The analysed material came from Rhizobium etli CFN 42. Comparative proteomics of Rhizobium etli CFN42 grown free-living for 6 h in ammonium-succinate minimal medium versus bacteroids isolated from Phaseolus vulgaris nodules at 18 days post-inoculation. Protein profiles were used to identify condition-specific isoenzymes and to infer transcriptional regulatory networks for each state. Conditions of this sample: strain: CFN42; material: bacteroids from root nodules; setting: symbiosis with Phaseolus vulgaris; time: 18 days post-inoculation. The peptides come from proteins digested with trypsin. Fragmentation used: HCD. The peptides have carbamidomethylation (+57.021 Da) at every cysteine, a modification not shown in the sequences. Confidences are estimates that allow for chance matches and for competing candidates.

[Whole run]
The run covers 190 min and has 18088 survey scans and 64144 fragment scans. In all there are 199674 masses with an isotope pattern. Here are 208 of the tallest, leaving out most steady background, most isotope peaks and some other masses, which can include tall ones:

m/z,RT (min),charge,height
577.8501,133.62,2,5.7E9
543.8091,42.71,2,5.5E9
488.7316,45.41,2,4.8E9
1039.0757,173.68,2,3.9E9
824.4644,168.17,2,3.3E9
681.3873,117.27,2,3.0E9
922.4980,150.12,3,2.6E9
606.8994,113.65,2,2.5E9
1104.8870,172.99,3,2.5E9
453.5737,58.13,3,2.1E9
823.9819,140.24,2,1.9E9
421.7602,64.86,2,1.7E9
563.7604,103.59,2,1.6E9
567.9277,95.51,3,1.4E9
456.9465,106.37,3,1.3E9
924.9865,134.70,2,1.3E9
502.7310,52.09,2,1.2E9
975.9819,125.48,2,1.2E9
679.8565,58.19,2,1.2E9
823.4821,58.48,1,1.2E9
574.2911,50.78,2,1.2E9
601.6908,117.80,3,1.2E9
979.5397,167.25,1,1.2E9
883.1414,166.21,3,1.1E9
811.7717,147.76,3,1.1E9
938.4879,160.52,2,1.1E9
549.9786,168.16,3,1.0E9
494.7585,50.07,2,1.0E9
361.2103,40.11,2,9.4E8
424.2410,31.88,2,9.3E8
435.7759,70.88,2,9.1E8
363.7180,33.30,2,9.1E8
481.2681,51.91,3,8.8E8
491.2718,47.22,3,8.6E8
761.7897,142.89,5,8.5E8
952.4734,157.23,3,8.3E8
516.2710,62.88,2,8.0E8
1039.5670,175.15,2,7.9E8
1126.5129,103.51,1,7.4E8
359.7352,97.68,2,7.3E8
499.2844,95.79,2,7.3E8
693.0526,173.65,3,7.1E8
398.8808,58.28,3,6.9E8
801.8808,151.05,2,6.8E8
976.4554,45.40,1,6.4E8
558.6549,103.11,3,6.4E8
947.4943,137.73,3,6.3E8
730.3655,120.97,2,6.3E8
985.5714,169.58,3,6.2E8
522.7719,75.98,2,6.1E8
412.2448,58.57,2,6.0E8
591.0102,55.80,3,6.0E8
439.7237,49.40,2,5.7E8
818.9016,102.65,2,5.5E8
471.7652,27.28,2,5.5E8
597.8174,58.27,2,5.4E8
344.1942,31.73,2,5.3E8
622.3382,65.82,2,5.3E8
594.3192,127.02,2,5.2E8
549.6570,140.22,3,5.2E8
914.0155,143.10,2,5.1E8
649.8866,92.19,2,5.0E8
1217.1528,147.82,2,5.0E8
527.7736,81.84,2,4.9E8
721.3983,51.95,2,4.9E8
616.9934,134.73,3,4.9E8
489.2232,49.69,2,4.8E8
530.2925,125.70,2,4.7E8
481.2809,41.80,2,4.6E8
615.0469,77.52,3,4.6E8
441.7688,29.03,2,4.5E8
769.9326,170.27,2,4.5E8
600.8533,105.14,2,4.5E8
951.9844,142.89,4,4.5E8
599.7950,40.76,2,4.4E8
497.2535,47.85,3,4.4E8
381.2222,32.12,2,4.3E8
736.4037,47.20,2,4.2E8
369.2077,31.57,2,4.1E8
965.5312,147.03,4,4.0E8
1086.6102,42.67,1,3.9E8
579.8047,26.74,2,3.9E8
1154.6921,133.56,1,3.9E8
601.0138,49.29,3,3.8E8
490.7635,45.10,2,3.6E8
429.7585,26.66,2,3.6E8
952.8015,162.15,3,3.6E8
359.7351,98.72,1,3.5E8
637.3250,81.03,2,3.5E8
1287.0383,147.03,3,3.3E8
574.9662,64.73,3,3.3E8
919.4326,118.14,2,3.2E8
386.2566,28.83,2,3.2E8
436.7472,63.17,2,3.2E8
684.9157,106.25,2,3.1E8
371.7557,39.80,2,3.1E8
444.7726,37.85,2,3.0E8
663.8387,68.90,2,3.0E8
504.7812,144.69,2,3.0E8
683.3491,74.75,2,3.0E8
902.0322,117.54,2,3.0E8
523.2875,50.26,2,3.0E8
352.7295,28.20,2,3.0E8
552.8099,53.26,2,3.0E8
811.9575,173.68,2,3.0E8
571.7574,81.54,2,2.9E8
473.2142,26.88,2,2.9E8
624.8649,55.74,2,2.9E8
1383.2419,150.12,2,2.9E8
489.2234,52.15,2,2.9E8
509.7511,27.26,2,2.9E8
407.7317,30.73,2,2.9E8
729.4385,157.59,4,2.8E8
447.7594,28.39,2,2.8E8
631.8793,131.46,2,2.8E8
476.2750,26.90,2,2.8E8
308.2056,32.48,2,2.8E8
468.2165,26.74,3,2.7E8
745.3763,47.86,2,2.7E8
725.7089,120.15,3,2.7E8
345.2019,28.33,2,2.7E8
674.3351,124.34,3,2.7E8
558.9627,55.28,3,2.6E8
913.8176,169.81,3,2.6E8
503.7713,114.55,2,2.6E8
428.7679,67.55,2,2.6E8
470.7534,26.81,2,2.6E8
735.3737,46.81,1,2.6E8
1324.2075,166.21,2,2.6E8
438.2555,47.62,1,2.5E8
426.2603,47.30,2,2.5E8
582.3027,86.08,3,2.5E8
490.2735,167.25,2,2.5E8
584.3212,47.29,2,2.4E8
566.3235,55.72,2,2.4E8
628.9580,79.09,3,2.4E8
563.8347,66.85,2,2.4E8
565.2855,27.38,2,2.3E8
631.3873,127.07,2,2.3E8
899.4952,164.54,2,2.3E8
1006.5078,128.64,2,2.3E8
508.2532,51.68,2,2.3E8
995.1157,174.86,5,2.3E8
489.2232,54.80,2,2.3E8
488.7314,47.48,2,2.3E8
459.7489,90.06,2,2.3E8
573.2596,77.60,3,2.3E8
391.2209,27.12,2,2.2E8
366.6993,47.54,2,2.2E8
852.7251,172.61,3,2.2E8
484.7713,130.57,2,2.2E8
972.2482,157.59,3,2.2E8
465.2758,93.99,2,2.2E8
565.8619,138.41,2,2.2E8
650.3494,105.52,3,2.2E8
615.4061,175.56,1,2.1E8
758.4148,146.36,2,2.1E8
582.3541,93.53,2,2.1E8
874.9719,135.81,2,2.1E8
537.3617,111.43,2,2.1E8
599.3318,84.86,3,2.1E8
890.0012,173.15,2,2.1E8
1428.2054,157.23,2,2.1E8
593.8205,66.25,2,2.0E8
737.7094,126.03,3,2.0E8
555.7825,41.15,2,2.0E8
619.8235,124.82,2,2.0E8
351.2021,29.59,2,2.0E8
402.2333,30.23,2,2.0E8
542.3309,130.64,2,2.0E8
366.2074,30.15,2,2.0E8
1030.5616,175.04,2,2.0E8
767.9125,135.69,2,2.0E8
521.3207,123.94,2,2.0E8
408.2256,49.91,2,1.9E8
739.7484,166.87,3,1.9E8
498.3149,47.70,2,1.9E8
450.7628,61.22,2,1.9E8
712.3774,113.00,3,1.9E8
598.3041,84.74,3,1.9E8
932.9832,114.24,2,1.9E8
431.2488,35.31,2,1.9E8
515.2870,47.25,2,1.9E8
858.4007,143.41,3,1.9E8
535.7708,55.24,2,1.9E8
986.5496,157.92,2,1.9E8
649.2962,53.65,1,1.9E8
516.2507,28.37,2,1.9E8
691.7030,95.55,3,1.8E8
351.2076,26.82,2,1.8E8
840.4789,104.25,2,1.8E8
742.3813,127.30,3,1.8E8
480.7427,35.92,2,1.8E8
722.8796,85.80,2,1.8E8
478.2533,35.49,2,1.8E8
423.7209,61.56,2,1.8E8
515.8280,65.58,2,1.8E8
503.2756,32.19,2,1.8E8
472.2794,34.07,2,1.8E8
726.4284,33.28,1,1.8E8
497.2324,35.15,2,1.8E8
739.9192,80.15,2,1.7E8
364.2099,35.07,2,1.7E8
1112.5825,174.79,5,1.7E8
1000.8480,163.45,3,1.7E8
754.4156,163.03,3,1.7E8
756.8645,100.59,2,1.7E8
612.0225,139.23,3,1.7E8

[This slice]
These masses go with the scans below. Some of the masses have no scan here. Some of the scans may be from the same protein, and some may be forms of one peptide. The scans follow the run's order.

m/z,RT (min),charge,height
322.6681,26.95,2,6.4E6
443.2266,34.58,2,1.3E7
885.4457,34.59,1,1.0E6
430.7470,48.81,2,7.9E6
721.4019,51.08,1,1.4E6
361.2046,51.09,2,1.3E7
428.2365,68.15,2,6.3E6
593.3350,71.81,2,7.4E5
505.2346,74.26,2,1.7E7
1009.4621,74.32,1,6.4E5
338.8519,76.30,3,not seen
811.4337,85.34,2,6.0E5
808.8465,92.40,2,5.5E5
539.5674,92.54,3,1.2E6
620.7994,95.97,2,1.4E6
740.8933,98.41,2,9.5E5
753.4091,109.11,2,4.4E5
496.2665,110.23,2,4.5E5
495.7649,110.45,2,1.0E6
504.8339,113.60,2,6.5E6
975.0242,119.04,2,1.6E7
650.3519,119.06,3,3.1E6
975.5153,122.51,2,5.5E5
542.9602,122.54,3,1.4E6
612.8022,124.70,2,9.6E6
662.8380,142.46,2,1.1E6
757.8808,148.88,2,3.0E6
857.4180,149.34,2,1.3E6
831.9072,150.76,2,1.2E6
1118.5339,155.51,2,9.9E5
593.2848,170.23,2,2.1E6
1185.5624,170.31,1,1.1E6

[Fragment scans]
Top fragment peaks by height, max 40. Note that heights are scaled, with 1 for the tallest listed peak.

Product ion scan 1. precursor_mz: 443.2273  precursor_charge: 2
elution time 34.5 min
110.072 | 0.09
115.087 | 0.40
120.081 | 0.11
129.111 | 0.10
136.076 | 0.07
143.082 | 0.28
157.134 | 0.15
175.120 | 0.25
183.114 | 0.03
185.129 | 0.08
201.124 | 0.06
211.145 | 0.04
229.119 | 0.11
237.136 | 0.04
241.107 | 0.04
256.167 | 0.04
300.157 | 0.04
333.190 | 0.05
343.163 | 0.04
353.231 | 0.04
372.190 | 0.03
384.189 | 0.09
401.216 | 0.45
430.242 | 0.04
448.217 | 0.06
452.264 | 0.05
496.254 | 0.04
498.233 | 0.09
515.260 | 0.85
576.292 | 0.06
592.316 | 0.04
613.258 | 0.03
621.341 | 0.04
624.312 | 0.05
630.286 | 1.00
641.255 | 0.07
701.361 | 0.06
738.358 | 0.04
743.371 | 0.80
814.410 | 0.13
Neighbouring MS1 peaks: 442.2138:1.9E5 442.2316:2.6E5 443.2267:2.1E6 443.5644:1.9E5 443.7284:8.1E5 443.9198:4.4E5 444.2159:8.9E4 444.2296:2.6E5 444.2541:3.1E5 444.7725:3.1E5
Assignment: AALDNPER
Confidence: confident, 99%
Source protein: Probable tRNA/rRNA methyltransferase protein (RHE_CH01655, Q2K9N3)
Matched peaks:
115.087 → a2
143.082 → b2
157.134 → int. AL-28
175.120 → y1
185.129 → int. AL
201.124 → int. LD-28
229.119 → int. LD
256.167 → b3
300.157 → int. ALD
343.163 → int. LDN
372.190 → y6^2+
384.189 → y3-17
401.216 → y3
498.233 → y4-17
515.260 → y4
613.258 → y5-17
630.286 → y5
743.371 → y6
814.410 → y7

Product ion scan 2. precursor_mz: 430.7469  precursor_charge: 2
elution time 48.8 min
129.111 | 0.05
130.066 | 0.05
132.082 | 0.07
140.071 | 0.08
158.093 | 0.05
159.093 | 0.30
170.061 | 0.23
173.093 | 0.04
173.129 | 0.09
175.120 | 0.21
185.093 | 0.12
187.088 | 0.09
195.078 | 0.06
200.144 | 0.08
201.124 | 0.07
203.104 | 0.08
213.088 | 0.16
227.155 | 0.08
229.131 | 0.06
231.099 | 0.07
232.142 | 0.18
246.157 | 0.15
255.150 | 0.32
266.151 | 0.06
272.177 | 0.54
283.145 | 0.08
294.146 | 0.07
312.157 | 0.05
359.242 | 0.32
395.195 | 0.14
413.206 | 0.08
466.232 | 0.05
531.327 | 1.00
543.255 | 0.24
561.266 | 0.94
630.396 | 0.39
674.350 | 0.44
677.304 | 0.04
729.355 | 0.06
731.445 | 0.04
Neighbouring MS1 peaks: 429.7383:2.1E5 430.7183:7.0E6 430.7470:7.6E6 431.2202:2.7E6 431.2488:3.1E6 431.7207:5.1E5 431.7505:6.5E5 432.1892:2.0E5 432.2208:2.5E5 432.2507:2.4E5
Assignment: ETVTALAR
Confidence: probable, 95%
Source protein: Probable tRNA/rRNA methyltransferase protein (RHE_CH01655, Q2K9N3)
Matched peaks:
158.093 → y1-17
175.120 → y1
203.104 → a2
213.088 → b2-18
229.131 → y2-17
231.099 → b2
246.157 → y2
312.157 → b3-18
359.242 → y3
413.206 → b4-18
531.327 → y5
630.396 → y6
731.445 → y7

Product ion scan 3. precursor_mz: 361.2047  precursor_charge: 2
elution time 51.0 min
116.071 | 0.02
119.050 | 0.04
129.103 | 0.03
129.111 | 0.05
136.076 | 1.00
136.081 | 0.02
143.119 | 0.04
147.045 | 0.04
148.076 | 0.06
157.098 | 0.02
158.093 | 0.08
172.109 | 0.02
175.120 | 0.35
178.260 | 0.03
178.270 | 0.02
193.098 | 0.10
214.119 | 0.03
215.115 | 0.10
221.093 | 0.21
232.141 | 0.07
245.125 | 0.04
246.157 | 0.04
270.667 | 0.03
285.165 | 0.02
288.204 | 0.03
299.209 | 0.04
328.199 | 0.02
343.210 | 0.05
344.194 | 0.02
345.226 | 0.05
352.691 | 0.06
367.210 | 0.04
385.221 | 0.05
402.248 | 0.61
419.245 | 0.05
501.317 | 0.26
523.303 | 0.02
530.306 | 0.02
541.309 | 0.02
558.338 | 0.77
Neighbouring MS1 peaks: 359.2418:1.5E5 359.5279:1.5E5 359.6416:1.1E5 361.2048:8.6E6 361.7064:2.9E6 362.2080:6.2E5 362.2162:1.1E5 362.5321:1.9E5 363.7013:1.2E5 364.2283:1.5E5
Assignment: YGVGIGR
Confidence: probable, 90%
Alternatives: YGVGLGR - unlikely, 10%
Leucine and isoleucine cannot be told apart here.
Source protein: Hypothetical conserved protein (RHE_CH01168, Q2KB13)
Matched peaks (top candidate):
129.103 → int. GV-28
136.076 → Imm-Y
157.098 → int. GV
158.093 → y1-17
175.120 → y1
193.098 → a2
214.119 → int. GVG
215.115 → y2-17
221.093 → b2
232.141 → y2
328.199 → y3-17
345.226 → y3
352.691 → p-17^2+
385.221 → y4-17
402.248 → y4
501.317 → y5
541.309 → y6-17
558.338 → y6

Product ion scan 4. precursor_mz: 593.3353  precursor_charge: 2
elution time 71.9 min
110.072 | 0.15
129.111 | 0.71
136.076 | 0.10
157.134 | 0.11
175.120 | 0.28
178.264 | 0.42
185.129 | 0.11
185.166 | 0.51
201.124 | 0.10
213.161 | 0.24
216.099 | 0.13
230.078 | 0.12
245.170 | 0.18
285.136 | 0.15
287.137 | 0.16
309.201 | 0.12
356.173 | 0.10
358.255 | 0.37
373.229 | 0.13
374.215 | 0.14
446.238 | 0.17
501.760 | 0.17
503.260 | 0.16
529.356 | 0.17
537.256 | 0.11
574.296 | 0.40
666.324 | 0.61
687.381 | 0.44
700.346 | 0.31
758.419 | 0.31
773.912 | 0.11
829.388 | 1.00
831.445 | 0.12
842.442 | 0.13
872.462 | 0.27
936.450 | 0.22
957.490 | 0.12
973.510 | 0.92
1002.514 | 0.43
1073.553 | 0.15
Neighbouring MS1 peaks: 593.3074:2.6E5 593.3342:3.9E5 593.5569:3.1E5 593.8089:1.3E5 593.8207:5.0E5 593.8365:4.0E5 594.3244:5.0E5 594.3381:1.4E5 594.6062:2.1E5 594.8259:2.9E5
Assignment: LVTNAIQAAER
Confidence: confident, 99%
Source protein: histidine kinase (RHE_PF00264, Q2JZ32)
Matched peaks:
175.120 → y1
185.166 → a2
213.161 → b2
287.137 → y2-17
446.238 → y4
574.296 → y5
687.381 → y6
758.419 → y7
872.462 → y8
973.510 → y9

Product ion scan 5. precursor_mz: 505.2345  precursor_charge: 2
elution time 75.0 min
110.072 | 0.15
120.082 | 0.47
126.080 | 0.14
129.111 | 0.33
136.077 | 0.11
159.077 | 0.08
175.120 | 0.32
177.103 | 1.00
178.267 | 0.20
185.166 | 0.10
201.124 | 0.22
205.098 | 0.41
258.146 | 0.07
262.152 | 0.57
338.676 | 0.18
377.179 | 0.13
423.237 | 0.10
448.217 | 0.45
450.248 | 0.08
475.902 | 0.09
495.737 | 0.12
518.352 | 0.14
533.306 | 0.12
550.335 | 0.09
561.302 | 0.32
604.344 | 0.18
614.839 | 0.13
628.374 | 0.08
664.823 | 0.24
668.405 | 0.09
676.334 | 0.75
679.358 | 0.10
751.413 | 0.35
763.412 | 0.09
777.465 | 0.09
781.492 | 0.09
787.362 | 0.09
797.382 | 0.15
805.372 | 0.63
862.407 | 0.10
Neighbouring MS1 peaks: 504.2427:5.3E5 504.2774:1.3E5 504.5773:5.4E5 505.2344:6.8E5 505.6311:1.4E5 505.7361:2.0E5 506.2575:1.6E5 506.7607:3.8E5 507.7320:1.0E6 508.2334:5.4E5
Assignment: GFEDIADSR
Confidence: confident, 99%
Source protein: Oligoendopeptidase F protein (pepF, Q2K4D1)
Matched peaks:
120.082 → Imm-F
175.120 → y1
177.103 → a2
205.098 → b2
262.152 → y2
377.179 → y3
448.217 → y4
561.302 → y5
676.334 → y6
787.362 → y7-18
805.372 → y7

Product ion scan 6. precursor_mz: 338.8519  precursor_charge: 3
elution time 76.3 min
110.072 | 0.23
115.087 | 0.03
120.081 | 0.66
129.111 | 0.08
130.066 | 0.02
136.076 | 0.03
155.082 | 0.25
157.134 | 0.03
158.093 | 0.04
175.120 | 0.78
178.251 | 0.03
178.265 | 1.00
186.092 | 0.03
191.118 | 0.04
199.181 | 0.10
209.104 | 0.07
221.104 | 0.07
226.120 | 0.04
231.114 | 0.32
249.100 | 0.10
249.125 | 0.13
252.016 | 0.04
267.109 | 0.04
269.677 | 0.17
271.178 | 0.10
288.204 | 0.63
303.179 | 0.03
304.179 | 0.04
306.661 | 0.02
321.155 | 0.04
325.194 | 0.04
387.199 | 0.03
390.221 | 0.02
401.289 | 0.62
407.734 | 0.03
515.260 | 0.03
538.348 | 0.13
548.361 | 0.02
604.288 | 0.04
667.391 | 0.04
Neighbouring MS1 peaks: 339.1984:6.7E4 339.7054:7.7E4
Assignment: EAFEHLLR
Confidence: confident, 99%
Source protein: histidine kinase (RHE_PF00264, Q2JZ32)
Matched peaks:
110.072 → Imm-H
120.081 → Imm-F
158.093 → y1-17
175.120 → y1
249.100 → int. EH-18
267.109 → int. EH
269.677 → y4^2+
271.178 → y2-17
288.204 → y2
325.194 → y5-18^2+
401.289 → y3
407.734 → y6^2+
538.348 → y4
667.391 → y5

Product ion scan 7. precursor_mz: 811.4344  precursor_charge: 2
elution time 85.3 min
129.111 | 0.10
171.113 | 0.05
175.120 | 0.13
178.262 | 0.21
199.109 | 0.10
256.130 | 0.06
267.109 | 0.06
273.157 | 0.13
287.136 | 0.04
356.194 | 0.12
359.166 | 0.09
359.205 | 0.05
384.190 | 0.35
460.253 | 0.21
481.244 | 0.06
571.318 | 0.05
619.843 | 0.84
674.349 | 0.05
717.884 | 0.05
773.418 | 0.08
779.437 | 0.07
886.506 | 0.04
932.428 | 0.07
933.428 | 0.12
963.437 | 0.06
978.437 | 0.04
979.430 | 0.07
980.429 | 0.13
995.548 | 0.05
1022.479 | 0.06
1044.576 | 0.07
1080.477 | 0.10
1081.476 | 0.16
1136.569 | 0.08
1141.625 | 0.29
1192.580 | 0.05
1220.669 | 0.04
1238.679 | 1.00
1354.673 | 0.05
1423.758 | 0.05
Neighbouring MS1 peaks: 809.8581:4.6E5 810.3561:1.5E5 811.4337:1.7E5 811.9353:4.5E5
Assignment: PTGQPPGTIVVDTPSR
Confidence: confident, 99%
Source protein: Hypothetical conserved protein (RHE_CH01168, Q2KB13)
Matched peaks:
171.113 → a2
175.120 → y1
199.109 → b2
256.130 → b3
287.136 → int. TGQ
356.194 → a4
359.205 → y3
384.190 → b4
460.253 → y4
481.244 → b5
571.318 → y11^2+
619.843 → y12^2+
674.349 → y6
773.418 → y7
886.506 → y8
1044.576 → y10
1141.625 → y11
1220.669 → y12-18
1238.679 → y12
1423.758 → y14

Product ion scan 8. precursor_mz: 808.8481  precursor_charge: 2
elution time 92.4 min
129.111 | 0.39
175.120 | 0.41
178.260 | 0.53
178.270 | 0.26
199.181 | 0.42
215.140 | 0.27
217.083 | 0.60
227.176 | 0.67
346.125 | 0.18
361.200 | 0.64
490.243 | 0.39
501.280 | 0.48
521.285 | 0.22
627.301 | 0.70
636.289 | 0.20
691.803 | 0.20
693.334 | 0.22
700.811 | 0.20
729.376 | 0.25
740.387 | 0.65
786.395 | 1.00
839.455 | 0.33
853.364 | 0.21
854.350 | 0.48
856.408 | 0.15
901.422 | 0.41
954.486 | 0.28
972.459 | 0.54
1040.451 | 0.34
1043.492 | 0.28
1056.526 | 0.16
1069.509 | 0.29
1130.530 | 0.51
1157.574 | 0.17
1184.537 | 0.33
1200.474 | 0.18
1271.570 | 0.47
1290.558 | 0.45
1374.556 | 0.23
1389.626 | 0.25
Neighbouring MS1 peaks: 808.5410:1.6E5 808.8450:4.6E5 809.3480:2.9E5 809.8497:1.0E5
Assignment: TDESDDDVLHEWR
Confidence: confident, 99%
Source protein: Iron-sulfur cluster binding protein (RHE_CH00308, Q2KDF6)
Matched peaks:
175.120 → y1
217.083 → b2
346.125 → b3
361.200 → y2
490.243 → y3
627.301 → y4
636.289 → y10^2+
691.803 → y11-18^2+
700.811 → y11^2+
740.387 → y5
839.455 → y6
954.486 → y7
1069.509 → y8
1184.537 → y9
1271.570 → y10

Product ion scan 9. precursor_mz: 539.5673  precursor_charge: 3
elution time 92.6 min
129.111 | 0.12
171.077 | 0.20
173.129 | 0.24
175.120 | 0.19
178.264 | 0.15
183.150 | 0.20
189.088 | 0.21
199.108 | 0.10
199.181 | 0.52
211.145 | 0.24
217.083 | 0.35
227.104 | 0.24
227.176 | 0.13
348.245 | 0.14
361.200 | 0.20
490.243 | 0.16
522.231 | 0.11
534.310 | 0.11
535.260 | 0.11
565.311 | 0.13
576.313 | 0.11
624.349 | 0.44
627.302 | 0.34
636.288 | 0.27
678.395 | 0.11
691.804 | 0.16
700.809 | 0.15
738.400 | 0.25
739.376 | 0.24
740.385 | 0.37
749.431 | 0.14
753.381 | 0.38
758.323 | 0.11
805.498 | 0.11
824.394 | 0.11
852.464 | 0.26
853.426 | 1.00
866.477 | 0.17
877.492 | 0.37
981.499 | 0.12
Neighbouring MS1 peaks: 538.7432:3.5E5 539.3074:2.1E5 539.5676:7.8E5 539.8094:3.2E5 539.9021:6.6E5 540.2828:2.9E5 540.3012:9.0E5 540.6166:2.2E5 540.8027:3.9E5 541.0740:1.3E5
The same neutral mass as scan 8, at another charge and at about the same time. Shared peaks include scan 8's b2, y1, y2, y3, y4, y5, y10^2+ and y11^2+.
Assignment: TDESDDDVLHEWR
Confidence: confident, 99%
Source protein: Iron-sulfur cluster binding protein (RHE_CH00308, Q2KDF6)
Matched peaks:
175.120 → y1
189.088 → a2
217.083 → b2
361.200 → y2
490.243 → y3
535.260 → y8^2+
627.302 → y4
636.288 → y10^2+
691.804 → y11-18^2+
700.809 → y11^2+
740.385 → y5
758.323 → y12^2+

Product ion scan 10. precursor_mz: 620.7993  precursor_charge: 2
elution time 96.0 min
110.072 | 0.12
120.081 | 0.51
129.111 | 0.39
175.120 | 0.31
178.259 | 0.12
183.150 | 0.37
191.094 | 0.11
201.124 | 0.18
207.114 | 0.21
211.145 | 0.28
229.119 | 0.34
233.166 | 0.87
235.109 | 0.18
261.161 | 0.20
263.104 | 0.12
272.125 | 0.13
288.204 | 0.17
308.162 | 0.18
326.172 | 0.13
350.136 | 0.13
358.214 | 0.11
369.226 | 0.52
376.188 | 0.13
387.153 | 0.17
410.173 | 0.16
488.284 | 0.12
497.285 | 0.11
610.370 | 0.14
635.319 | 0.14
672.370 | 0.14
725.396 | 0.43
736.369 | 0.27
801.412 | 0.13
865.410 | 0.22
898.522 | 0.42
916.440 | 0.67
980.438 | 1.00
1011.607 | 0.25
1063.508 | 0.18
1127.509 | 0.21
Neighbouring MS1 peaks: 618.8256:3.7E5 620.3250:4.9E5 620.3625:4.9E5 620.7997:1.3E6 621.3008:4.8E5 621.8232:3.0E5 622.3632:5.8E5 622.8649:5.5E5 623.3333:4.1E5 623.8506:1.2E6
Assignment: LFDETM(+15.99)AELR
Confidence: confident, 99%
Source protein: Oligoendopeptidase F protein (pepF, Q2K4D1)
Matched peaks:
120.081 → Imm-F
175.120 → y1
233.166 → a2
261.161 → b2
288.204 → y2
376.188 → b3
488.284 → y4
635.319 → y5
672.370 → y6-64
736.369 → y6
801.412 → y7-64
865.410 → y7
916.440 → y8-64
980.438 → y8
1063.508 → y9-64
1127.509 → y9

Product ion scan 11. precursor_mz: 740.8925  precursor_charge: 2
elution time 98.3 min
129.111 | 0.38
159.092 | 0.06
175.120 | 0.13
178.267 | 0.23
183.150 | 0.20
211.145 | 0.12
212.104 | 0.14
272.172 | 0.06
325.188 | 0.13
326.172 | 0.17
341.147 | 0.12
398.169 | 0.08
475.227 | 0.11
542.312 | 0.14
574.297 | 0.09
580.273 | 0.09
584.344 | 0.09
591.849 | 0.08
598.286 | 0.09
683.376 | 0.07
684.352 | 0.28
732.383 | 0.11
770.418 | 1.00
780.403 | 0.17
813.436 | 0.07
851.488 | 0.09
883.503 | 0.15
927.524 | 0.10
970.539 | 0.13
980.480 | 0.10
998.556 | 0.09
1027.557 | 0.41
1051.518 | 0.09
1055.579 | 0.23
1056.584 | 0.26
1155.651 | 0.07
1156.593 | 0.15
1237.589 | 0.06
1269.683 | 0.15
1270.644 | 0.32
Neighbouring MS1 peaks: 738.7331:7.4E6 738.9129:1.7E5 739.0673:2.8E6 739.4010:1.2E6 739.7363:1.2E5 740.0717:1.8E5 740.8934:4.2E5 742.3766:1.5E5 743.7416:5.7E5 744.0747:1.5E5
Assignment: LPNEGSLPVVANRD
Confidence: confident, 99%
Source protein: Probable D-ribose ABC transporter, permease protein (RHE_PF00215, Q2JZ80)
Matched peaks:
183.150 → a2
211.145 → b2
212.104 → int. PN
325.188 → b3
341.147 → int. PNE
398.169 → int. PNEG
475.227 → y4
574.297 → y5
580.273 → b6-18
598.286 → b6
684.352 → y13^2+
732.383 → p-17^2+
770.418 → y7
883.503 → y8
970.539 → y9
1027.557 → y10
1156.593 → y11
1270.644 → y12

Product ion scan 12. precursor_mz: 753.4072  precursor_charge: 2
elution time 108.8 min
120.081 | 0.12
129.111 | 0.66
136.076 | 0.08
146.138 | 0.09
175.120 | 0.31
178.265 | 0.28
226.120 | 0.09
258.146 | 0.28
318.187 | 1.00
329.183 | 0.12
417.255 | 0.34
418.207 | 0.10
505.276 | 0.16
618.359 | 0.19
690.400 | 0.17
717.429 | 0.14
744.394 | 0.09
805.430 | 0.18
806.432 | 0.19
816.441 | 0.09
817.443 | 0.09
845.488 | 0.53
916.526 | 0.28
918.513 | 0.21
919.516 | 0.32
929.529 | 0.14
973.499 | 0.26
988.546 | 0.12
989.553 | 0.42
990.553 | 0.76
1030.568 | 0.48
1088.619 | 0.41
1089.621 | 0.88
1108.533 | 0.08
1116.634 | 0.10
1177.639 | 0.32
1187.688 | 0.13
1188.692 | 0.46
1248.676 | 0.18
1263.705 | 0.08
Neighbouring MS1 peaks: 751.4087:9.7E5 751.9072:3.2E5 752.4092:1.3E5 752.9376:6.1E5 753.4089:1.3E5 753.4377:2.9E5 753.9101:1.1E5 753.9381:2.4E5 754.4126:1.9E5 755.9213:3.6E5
Assignment: SAVAFNAGAVITTQR
Confidence: confident, 99%
Source protein: Probable tRNA/rRNA methyltransferase protein (RHE_CH01655, Q2K9N3)
Matched peaks:
120.081 → Imm-F
175.120 → y1
258.146 → b3
329.183 → b4
505.276 → y4
618.359 → y5
717.429 → y6
845.488 → y8
916.526 → y9
1030.568 → y10
1177.639 → y11
1248.676 → y12

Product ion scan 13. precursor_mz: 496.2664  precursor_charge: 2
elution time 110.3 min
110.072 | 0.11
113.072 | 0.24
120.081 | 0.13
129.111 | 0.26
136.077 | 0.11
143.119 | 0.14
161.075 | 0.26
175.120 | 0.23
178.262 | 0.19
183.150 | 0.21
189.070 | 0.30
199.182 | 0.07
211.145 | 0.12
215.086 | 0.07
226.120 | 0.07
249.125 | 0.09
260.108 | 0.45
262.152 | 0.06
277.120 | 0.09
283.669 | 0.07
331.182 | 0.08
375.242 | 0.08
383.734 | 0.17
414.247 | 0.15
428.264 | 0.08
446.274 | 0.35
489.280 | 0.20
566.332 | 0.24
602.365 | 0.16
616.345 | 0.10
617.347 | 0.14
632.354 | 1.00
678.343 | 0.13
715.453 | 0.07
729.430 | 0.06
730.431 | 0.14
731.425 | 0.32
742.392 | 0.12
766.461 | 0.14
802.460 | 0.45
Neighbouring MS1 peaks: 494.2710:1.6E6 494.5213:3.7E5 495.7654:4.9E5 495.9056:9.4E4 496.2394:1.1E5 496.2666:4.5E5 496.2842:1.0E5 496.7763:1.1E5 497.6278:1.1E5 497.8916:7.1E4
Assignment: GMAVWALSR with an M+1 precursor
Confidence: confident, 99%
Source protein: Iron-sulfur cluster binding protein (RHE_CH00308, Q2KDF6)
Matched peaks:
161.075 → a2
175.120 → y1
189.070 → b2
260.108 → b3
262.152 → y2
428.264 → y4-18
446.274 → y4
632.354 → y5
731.425 → y6
802.460 → y7

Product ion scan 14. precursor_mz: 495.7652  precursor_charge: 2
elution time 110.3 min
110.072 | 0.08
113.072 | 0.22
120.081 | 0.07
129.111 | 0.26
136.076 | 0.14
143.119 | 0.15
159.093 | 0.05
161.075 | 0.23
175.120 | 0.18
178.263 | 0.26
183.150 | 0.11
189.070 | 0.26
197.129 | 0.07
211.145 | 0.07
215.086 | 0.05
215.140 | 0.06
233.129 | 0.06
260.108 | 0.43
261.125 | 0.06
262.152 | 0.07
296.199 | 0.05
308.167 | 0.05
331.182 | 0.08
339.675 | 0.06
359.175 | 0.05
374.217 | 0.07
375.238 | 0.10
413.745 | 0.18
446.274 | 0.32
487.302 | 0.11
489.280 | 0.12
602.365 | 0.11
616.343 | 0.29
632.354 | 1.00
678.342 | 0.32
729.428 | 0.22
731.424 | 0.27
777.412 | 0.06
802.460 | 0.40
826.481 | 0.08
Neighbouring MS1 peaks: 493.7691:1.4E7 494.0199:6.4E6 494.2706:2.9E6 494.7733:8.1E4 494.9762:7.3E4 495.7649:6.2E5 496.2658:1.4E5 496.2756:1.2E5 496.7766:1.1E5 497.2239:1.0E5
Assignment: GMAVWALSR
Confidence: confident, 99%
Source protein: Iron-sulfur cluster binding protein (RHE_CH00308, Q2KDF6)
Matched peaks:
159.093 → Imm-W
161.075 → a2
175.120 → y1
189.070 → b2
260.108 → b3
262.152 → y2
308.167 → y5-17^2+
331.182 → a4
359.175 → b4
375.238 → y3
446.274 → y4
632.354 → y5
731.424 → y6
802.460 → y7

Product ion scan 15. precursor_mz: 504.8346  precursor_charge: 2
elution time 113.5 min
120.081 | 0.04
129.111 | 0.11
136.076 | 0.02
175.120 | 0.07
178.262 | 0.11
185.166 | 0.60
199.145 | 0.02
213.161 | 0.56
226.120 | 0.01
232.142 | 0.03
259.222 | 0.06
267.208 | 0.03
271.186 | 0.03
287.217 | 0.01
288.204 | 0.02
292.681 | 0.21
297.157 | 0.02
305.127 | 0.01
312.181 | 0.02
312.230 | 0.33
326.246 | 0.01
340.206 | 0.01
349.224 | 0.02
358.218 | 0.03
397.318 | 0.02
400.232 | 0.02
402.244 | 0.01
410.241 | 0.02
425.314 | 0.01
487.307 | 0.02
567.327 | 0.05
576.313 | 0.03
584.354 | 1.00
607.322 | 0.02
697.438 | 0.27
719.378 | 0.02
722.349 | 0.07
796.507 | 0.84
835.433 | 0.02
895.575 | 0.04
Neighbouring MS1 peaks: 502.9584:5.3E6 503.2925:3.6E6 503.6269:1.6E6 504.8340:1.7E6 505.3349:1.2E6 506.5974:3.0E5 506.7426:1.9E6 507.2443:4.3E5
Assignment: LVVIPQALR
Confidence: confident, 99%
Source protein: General L-amino acid ABC transporter, permease protein (aapQ, Q2K903)
Matched peaks:
175.120 → y1
185.166 → a2
199.145 → int. VV
213.161 → b2
226.120 → int. PQ
288.204 → y2
292.681 → y5^2+
297.157 → int. PQA
312.230 → b3
349.224 → y6^2+
397.318 → a4
410.241 → int. IPQA
425.314 → b4
567.327 → y5-17
584.354 → y5
697.438 → y6
796.507 → y7
895.575 → y8

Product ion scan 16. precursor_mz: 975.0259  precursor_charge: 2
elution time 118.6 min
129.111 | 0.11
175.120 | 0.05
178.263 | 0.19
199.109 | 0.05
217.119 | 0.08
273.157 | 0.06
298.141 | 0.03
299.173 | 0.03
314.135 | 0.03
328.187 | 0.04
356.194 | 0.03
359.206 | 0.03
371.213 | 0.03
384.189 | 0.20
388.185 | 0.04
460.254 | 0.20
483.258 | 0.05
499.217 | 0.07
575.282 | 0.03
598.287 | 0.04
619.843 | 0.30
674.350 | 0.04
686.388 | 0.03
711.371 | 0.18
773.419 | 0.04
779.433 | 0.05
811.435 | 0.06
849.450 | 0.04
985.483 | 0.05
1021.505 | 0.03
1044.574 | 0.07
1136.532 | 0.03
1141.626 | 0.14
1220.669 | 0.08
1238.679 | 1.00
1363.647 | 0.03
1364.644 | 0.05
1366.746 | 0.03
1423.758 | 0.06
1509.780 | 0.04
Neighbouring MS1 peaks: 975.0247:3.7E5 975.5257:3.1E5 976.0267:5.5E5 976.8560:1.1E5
Compared with scan 7, this peptide measures about 327.18 Da heavier. Shared peaks include that scan's y4, y6, y7, y10, y11, y12, y12^2+ and y14. Shifted by that mass: that scan's b4 to 711.371 (b7 here).
Assignment: VLDPTGQPPGTIVVDTPSR
Confidence: confident, 99%
Source protein: Hypothetical conserved protein (RHE_CH01168, Q2KB13)
Matched peaks:
175.120 → y1
199.109 → int. PT
314.135 → int. DPT
328.187 → b3
359.206 → y3
384.189 → int. PTGQ
460.254 → y4
575.282 → y5
619.843 → y12^2+
674.350 → y6
711.371 → b7
773.419 → y7
811.435 → y16^2+
1044.574 → y10
1141.626 → y11
1220.669 → y12-18
1238.679 → y12
1366.746 → y13
1423.758 → y14

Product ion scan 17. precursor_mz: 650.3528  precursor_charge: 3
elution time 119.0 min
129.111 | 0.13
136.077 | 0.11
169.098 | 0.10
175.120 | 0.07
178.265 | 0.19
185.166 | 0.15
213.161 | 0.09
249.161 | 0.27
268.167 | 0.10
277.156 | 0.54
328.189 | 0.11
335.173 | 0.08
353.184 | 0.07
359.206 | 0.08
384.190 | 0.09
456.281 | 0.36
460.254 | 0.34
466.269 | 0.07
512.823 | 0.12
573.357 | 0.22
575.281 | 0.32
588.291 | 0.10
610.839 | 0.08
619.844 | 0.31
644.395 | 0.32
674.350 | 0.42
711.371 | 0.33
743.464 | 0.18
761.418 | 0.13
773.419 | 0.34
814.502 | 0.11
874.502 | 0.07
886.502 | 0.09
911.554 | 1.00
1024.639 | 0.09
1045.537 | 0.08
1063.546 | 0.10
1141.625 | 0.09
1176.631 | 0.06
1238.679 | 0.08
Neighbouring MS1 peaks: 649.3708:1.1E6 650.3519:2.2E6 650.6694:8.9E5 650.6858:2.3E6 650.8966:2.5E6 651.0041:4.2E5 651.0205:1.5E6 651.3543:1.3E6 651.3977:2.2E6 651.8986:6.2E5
Same neutral mass as scan 16, in a different charge state and at about the same time. The peaks in common include scan 16's y3, y4, y5, y6, y7, y11, y12 and y12^2+.
Assignment: VLDPTGQPPGTIVVDTPSR
Confidence: confident, 99%
Source protein: Hypothetical conserved protein (RHE_CH01168, Q2KB13)
Matched peaks:
175.120 → y1
185.166 → a2
213.161 → b2
328.189 → b3
353.184 → int. PPGT
359.206 → y3
384.190 → int. PTGQ
460.254 → y4
466.269 → int. PPGTI
575.281 → y5
610.839 → y12-18^2+
619.844 → y12^2+
674.350 → y6
711.371 → b7
773.419 → y7
886.502 → y8
1045.537 → b11-18
1063.546 → b11
1141.625 → y11
1176.631 → b12
1238.679 → y12

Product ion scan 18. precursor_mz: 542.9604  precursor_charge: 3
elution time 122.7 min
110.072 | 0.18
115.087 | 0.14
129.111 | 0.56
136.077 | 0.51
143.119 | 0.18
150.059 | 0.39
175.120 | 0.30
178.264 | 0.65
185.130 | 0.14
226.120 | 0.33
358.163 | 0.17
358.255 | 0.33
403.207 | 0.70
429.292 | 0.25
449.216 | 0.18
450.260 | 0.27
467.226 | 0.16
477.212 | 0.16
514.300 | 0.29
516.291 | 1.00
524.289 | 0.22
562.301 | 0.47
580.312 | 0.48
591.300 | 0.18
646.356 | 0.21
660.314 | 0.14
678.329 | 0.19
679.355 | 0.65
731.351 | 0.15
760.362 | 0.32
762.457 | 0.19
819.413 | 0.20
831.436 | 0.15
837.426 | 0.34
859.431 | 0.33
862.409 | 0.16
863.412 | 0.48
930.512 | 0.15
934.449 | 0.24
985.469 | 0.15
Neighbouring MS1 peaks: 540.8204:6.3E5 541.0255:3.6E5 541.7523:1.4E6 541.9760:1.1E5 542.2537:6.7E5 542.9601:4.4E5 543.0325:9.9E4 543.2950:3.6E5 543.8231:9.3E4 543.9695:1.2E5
Assignment: ESLHLPLGTYLNNR
Confidence: confident, 99%
Source protein: General L-amino acid ABC transporter, permease protein (aapQ, Q2K903)
Matched peaks:
110.072 → Imm-H
136.077 → Imm-Y
175.120 → y1
403.207 → y3
449.216 → b4-18
467.226 → b4
516.291 → y4
524.289 → y9^2+
562.301 → b5-18
580.312 → b5
679.355 → y5
819.413 → y7-18
837.426 → y7
930.512 → b9-18

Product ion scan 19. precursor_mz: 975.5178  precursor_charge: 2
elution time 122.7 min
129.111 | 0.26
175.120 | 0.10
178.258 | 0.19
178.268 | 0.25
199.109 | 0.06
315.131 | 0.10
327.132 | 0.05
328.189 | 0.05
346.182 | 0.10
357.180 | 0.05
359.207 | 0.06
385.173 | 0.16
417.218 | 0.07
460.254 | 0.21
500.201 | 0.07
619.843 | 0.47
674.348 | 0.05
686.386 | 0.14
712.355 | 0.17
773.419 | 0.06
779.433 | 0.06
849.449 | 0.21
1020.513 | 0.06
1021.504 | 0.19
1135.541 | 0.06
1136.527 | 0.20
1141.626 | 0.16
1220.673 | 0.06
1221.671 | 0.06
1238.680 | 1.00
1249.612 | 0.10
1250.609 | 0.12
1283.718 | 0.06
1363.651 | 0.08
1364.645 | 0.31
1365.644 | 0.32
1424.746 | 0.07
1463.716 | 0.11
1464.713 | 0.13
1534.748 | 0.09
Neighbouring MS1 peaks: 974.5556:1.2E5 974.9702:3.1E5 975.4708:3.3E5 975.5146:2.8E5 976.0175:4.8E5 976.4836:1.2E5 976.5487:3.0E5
Compared with scan 16, this peptide measures about 0.98 Da heavier. The peaks in common include scan 16's y1, y3, y4, y6, y7, y11, y12 and y12^2+. Moved by the same mass: scan 16's b7 to 712.355, y14 to 1424.746.
Assignment: VLDPTGQ(+0.98)PPGTIVVDTPSR
Confidence: probable, 95%
Source protein: Hypothetical conserved protein (RHE_CH01168, Q2KB13)
Matched peaks:
175.120 → y1
199.109 → int. PT
328.189 → b3
359.207 → y3
385.173 → int. PTGQ(+0.98)
460.254 → y4
619.843 → y12^2+
674.348 → y6
712.355 → b7
773.419 → y7
1141.626 → y11
1220.673 → y12-18
1221.671 → y12-18 isotope
1238.680 → y12
1424.746 → y14

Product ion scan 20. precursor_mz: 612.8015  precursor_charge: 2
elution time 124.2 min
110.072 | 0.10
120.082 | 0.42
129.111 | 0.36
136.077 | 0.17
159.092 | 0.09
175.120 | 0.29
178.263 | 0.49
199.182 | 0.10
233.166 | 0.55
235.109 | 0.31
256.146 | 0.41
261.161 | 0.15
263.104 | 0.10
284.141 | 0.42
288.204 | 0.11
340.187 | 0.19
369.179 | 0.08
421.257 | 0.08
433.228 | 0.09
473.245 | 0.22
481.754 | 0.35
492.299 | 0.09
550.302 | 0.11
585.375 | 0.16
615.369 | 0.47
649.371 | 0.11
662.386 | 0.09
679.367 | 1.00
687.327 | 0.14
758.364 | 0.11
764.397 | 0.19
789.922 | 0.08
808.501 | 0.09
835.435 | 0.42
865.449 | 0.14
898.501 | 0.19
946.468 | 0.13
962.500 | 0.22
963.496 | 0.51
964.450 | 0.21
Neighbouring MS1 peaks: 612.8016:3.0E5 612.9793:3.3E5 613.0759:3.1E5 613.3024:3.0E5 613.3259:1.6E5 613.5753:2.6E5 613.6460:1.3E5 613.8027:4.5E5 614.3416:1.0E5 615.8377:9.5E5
Relative to scan 10, the neutral mass is about 16.00 Da lighter. Shared peaks include that scan's b2, y1 and y2. Moved by the same mass: scan 10's y8 to 964.450.
Assignment: LFDETMAELR
Confidence: probable, 90%
Source protein: Oligoendopeptidase F protein (pepF, Q2K4D1)
Matched peaks:
120.082 → Imm-F
175.120 → y1
233.166 → a2
261.161 → b2
288.204 → y2
964.450 → y8

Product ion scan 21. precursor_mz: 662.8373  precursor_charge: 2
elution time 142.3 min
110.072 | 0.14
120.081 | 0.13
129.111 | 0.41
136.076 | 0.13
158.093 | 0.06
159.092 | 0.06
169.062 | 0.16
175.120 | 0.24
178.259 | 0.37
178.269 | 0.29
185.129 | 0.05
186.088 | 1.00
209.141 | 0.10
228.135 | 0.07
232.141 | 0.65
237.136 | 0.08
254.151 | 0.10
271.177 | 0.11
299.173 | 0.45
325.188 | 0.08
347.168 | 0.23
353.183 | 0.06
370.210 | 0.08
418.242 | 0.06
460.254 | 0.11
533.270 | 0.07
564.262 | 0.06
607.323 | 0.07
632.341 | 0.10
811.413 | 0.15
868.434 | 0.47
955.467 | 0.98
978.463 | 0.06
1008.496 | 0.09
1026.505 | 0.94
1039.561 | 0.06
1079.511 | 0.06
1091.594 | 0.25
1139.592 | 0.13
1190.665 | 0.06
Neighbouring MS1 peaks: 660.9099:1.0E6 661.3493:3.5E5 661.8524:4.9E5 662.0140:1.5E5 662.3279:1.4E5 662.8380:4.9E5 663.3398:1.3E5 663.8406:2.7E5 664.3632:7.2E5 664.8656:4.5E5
Assignment: ANIASGFGFLN(+0.98)GR
Confidence: confident, 99%
Source protein: General L-amino acid ABC transporter, permease protein (aapQ, Q2K903)
Matched peaks:
120.081 → Imm-F
158.093 → a2
169.062 → b2-17
175.120 → y1
185.129 → int. IA
186.088 → b2
228.135 → int. NI
232.141 → y2
271.177 → a3
299.173 → b3
347.168 → y3
353.183 → b4-17
370.210 → b4
460.254 → y4
607.323 → y5
811.413 → y7
868.434 → y8
955.467 → y9
1008.496 → y10-18
1026.505 → y10
1139.592 → y11

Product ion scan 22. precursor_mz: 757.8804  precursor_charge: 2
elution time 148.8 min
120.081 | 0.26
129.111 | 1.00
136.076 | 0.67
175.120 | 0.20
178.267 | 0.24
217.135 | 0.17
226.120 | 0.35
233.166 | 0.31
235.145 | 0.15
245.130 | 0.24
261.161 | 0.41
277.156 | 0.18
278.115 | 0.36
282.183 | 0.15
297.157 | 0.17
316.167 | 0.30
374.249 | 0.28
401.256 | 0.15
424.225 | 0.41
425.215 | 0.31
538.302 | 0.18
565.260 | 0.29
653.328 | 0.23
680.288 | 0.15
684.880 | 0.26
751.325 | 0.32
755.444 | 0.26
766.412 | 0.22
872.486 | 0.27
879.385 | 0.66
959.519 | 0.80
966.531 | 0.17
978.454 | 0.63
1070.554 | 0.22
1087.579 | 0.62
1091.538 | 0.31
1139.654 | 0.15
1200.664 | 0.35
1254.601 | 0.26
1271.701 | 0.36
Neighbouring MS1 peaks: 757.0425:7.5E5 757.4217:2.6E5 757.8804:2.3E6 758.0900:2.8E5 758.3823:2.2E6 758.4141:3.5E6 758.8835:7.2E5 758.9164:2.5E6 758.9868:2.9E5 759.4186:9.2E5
Assignment: FLYLVQADGMAMR
Confidence: confident, 99%
Source protein: Hypothetical conserved protein (RHE_CH01168, Q2KB13)
Matched peaks:
120.081 → Imm-F
136.076 → Imm-Y
175.120 → y1
233.166 → a2
261.161 → b2
424.225 → b3
565.260 → y5
680.288 → y6
751.325 → y7
879.385 → y8
978.454 → y9
1091.538 → y10
1254.601 → y11
Likely interfering peptide: FPALQSGEIDVLAR/2 at m/z 758.41, with b2 245.130, b3 316.167, y8 872.486, y9 959.519, y10 1087.579, y11 1200.664, y12 1271.701

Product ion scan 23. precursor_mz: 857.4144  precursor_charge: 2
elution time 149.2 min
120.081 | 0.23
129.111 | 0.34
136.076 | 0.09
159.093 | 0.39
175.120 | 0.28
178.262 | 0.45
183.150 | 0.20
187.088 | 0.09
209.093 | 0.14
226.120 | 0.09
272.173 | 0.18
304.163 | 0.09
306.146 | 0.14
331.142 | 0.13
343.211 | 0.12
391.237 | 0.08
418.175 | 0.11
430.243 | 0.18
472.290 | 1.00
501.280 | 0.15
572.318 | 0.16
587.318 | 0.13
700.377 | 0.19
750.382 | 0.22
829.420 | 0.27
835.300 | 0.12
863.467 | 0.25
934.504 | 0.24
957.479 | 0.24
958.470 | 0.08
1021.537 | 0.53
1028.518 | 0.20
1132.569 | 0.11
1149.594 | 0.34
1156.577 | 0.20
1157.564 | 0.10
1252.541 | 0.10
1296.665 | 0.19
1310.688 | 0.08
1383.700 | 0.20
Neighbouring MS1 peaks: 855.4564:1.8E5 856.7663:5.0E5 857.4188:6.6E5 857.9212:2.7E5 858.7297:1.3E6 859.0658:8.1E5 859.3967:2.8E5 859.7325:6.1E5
Assignment: SGWSFQSALYDPTVR
Confidence: confident, 99%
Source protein: General L-amino acid ABC transporter, permease protein (aapQ, Q2K903)
Matched peaks:
120.081 → Imm-F
136.076 → Imm-Y
159.093 → Imm-W
175.120 → y1
331.142 → b3
418.175 → b4
472.290 → y4
587.318 → y5
750.382 → y6
863.467 → y7
934.504 → y8
1021.537 → y9
1132.569 → y10-17
1149.594 → y10
1296.665 → y11
1383.700 → y12

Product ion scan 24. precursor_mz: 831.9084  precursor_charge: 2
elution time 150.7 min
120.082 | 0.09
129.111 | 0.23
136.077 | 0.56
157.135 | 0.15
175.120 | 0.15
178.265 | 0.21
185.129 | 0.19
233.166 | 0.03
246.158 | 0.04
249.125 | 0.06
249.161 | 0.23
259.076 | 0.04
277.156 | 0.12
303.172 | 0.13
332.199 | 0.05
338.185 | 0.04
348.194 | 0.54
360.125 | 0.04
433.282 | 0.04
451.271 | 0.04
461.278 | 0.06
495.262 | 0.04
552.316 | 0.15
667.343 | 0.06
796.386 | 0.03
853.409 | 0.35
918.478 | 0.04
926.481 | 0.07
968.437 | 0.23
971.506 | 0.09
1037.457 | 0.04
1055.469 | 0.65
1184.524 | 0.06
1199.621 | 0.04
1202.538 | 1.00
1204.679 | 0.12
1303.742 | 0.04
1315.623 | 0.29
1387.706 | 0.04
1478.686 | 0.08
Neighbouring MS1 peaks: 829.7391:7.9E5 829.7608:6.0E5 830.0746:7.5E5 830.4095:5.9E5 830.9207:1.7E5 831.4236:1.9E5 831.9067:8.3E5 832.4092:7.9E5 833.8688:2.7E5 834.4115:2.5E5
Assignment: ALYIFSN(+0.98)GEDTLYR
Confidence: confident, 99%
Source protein: Hypothetical conserved protein (RHE_CH01168, Q2KB13)
Matched peaks:
120.082 → Imm-F
136.077 → Imm-Y
157.135 → a2
175.120 → y1
185.129 → b2
249.161 → int. LY-28
277.156 → int. LY
338.185 → y2
348.194 → b3
433.282 → a4
451.271 → y3
461.278 → b4
552.316 → y4
667.343 → y5
796.386 → y6
853.409 → y7
968.437 → y8
1037.457 → y9-18
1055.469 → y9
1184.524 → y10-18
1202.538 → y10
1315.623 → y11
1478.686 → y12

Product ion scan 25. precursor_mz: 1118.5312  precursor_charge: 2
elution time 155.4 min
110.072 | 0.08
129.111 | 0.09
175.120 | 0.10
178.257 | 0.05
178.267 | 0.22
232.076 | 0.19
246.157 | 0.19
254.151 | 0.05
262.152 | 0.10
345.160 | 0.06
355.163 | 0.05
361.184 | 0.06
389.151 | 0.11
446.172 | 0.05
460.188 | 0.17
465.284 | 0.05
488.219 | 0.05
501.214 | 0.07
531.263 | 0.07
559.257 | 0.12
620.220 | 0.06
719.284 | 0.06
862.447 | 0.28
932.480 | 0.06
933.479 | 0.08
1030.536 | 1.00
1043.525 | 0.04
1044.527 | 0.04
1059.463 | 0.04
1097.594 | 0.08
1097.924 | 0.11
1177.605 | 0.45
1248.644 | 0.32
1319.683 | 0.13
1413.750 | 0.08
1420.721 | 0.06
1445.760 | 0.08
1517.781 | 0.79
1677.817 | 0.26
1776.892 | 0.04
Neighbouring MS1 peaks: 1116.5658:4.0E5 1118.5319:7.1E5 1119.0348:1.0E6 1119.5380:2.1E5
Assignment: ACLDVCPTAAFPAPYQIDAR
Confidence: confident, 99%
Source protein: Iron-sulfur cluster binding protein (RHE_CH00308, Q2KDF6)
Matched peaks:
175.120 → y1
232.076 → b2
246.157 → y2
345.160 → b3
361.184 → y3
389.151 → int. CLD
460.188 → b4
488.219 → int. CLDV
531.263 → a5
559.257 → b5
719.284 → b6
862.447 → y7
933.479 → y8
1030.536 → y9
1059.463 → b10
1177.605 → y10
1248.644 → y11
1319.683 → y12
1420.721 → y13
1517.781 → y14
1677.817 → y15
1776.892 → y16

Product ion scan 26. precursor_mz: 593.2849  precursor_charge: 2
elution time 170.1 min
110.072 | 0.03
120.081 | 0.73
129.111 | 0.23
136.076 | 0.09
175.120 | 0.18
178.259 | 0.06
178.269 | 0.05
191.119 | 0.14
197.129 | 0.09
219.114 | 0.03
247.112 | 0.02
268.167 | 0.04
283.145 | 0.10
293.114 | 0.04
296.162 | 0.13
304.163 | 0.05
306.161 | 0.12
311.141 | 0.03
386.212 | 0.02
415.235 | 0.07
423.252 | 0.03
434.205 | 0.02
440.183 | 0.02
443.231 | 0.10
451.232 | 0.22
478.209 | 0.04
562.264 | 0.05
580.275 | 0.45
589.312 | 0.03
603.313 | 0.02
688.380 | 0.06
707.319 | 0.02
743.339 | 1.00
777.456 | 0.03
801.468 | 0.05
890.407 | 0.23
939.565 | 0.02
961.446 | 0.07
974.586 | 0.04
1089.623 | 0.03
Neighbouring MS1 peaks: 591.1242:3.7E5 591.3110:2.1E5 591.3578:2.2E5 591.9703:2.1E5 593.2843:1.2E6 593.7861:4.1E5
Assignment: (-17.03)-QIAFYEFER
Confidence: confident, 99%
Source protein: Oligoendopeptidase F protein (pepF, Q2K4D1)
Matched peaks:
120.081 → Imm-F
136.076 → Imm-Y
175.120 → y1
191.119 → int. AF-28
197.129 → a2
219.114 → int. AF
268.167 → a3
283.145 → int. FY-28
293.114 → int. YE
296.162 → b3
304.163 → y2
311.141 → int. FY
415.235 → a4
434.205 → y3-17
440.183 → int. FYE
443.231 → b4
451.232 → y3
562.264 → y4-18
580.275 → y4
743.339 → y5
890.407 → y6
961.446 → y7

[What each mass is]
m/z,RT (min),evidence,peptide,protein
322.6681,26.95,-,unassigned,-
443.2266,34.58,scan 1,AALDNPER,Probable tRNA/rRNA methyltransferase protein (Q2K9N3)
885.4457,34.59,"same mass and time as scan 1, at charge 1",AALDNPER,Probable tRNA/rRNA methyltransferase protein (Q2K9N3)
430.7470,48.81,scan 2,ETVTALAR,Probable tRNA/rRNA methyltransferase protein (Q2K9N3)
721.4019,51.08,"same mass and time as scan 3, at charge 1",YGVGIGR,Hypothetical conserved protein (Q2KB13)
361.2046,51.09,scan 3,YGVGIGR,Hypothetical conserved protein (Q2KB13)
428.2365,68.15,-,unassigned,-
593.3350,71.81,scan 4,LVTNAIQAAER,histidine kinase (Q2JZ32)
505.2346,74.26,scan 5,GFEDIADSR,pepF
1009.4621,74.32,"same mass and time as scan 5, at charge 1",GFEDIADSR,pepF
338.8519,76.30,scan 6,EAFEHLLR,histidine kinase (Q2JZ32)
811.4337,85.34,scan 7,PTGQPPGTIVVDTPSR,Hypothetical conserved protein (Q2KB13)
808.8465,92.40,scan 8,TDESDDDVLHEWR,Iron-sulfur cluster binding protein (Q2KDF6)
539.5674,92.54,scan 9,TDESDDDVLHEWR,Iron-sulfur cluster binding protein (Q2KDF6)
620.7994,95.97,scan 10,LFDETM(+15.99)AELR,pepF
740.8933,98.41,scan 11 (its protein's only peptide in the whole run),LPNEGSLPVVANRD,"Probable D-ribose ABC transporter, permease protein (Q2JZ80) (rests on one peptide)"
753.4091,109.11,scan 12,SAVAFNAGAVITTQR,Probable tRNA/rRNA methyltransferase protein (Q2K9N3)
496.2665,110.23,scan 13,GMAVWALSR with an M+1 precursor,Iron-sulfur cluster binding protein (Q2KDF6)
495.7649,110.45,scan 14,GMAVWALSR,Iron-sulfur cluster binding protein (Q2KDF6)
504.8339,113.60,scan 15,LVVIPQALR,aapQ
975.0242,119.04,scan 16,VLDPTGQPPGTIVVDTPSR,Hypothetical conserved protein (Q2KB13)
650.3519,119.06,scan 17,VLDPTGQPPGTIVVDTPSR,Hypothetical conserved protein (Q2KB13)
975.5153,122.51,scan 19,VLDPTGQ(+0.98)PPGTIVVDTPSR,Hypothetical conserved protein (Q2KB13)
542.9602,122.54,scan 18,ESLHLPLGTYLNNR,aapQ
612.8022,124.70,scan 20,LFDETMAELR,pepF
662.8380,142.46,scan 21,ANIASGFGFLN(+0.98)GR,aapQ
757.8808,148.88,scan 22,FLYLVQADGMAMR,Hypothetical conserved protein (Q2KB13)
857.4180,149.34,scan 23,SGWSFQSALYDPTVR,aapQ
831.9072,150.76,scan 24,ALYIFSN(+0.98)GEDTLYR,Hypothetical conserved protein (Q2KB13)
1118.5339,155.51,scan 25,ACLDVCPTAAFPAPYQIDAR,Iron-sulfur cluster binding protein (Q2KDF6)
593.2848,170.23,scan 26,(-17.03)-QIAFYEFER,pepF
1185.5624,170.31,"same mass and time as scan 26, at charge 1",(-17.03)-QIAFYEFER,pepF

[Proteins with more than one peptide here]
- Scans 1, 2 and 12: 3 peptides of Probable tRNA/rRNA methyltransferase protein (RHE_CH01655, Q2K9N3). These scans cover residues 74-81, 167-181 and 260-267 of its 296 residues.
- Scans 3, 7, 16, 17, 19, 22 and 24: 5 peptides of Hypothetical conserved protein (RHE_CH01168, Q2KB13). These scans cover residues 95-133 and 188-201 of its 244 residues.
- Scans 4 and 6: 2 peptides of histidine kinase (RHE_PF00264, Q2JZ32). These scans cover residues 38-45 and 228-238 of its 557 residues.
- Scans 5, 10, 20 and 26: 3 peptides of Oligoendopeptidase F protein (pepF, Q2K4D1). These scans cover residues 278-287, 349-357 and 559-567 of its 699 residues.
- Scans 8, 9, 13, 14 and 25: 3 peptides of Iron-sulfur cluster binding protein (RHE_CH00308, Q2KDF6). These scans cover residues 204-223, 345-353 and 368-380 of its 385 residues.
- Scans 15, 18, 21 and 23: 4 peptides of General L-amino acid ABC transporter, permease protein (aapQ, Q2K903). These scans cover residues 20-34, 64-76, 170-183 and 322-330 of its 406 residues.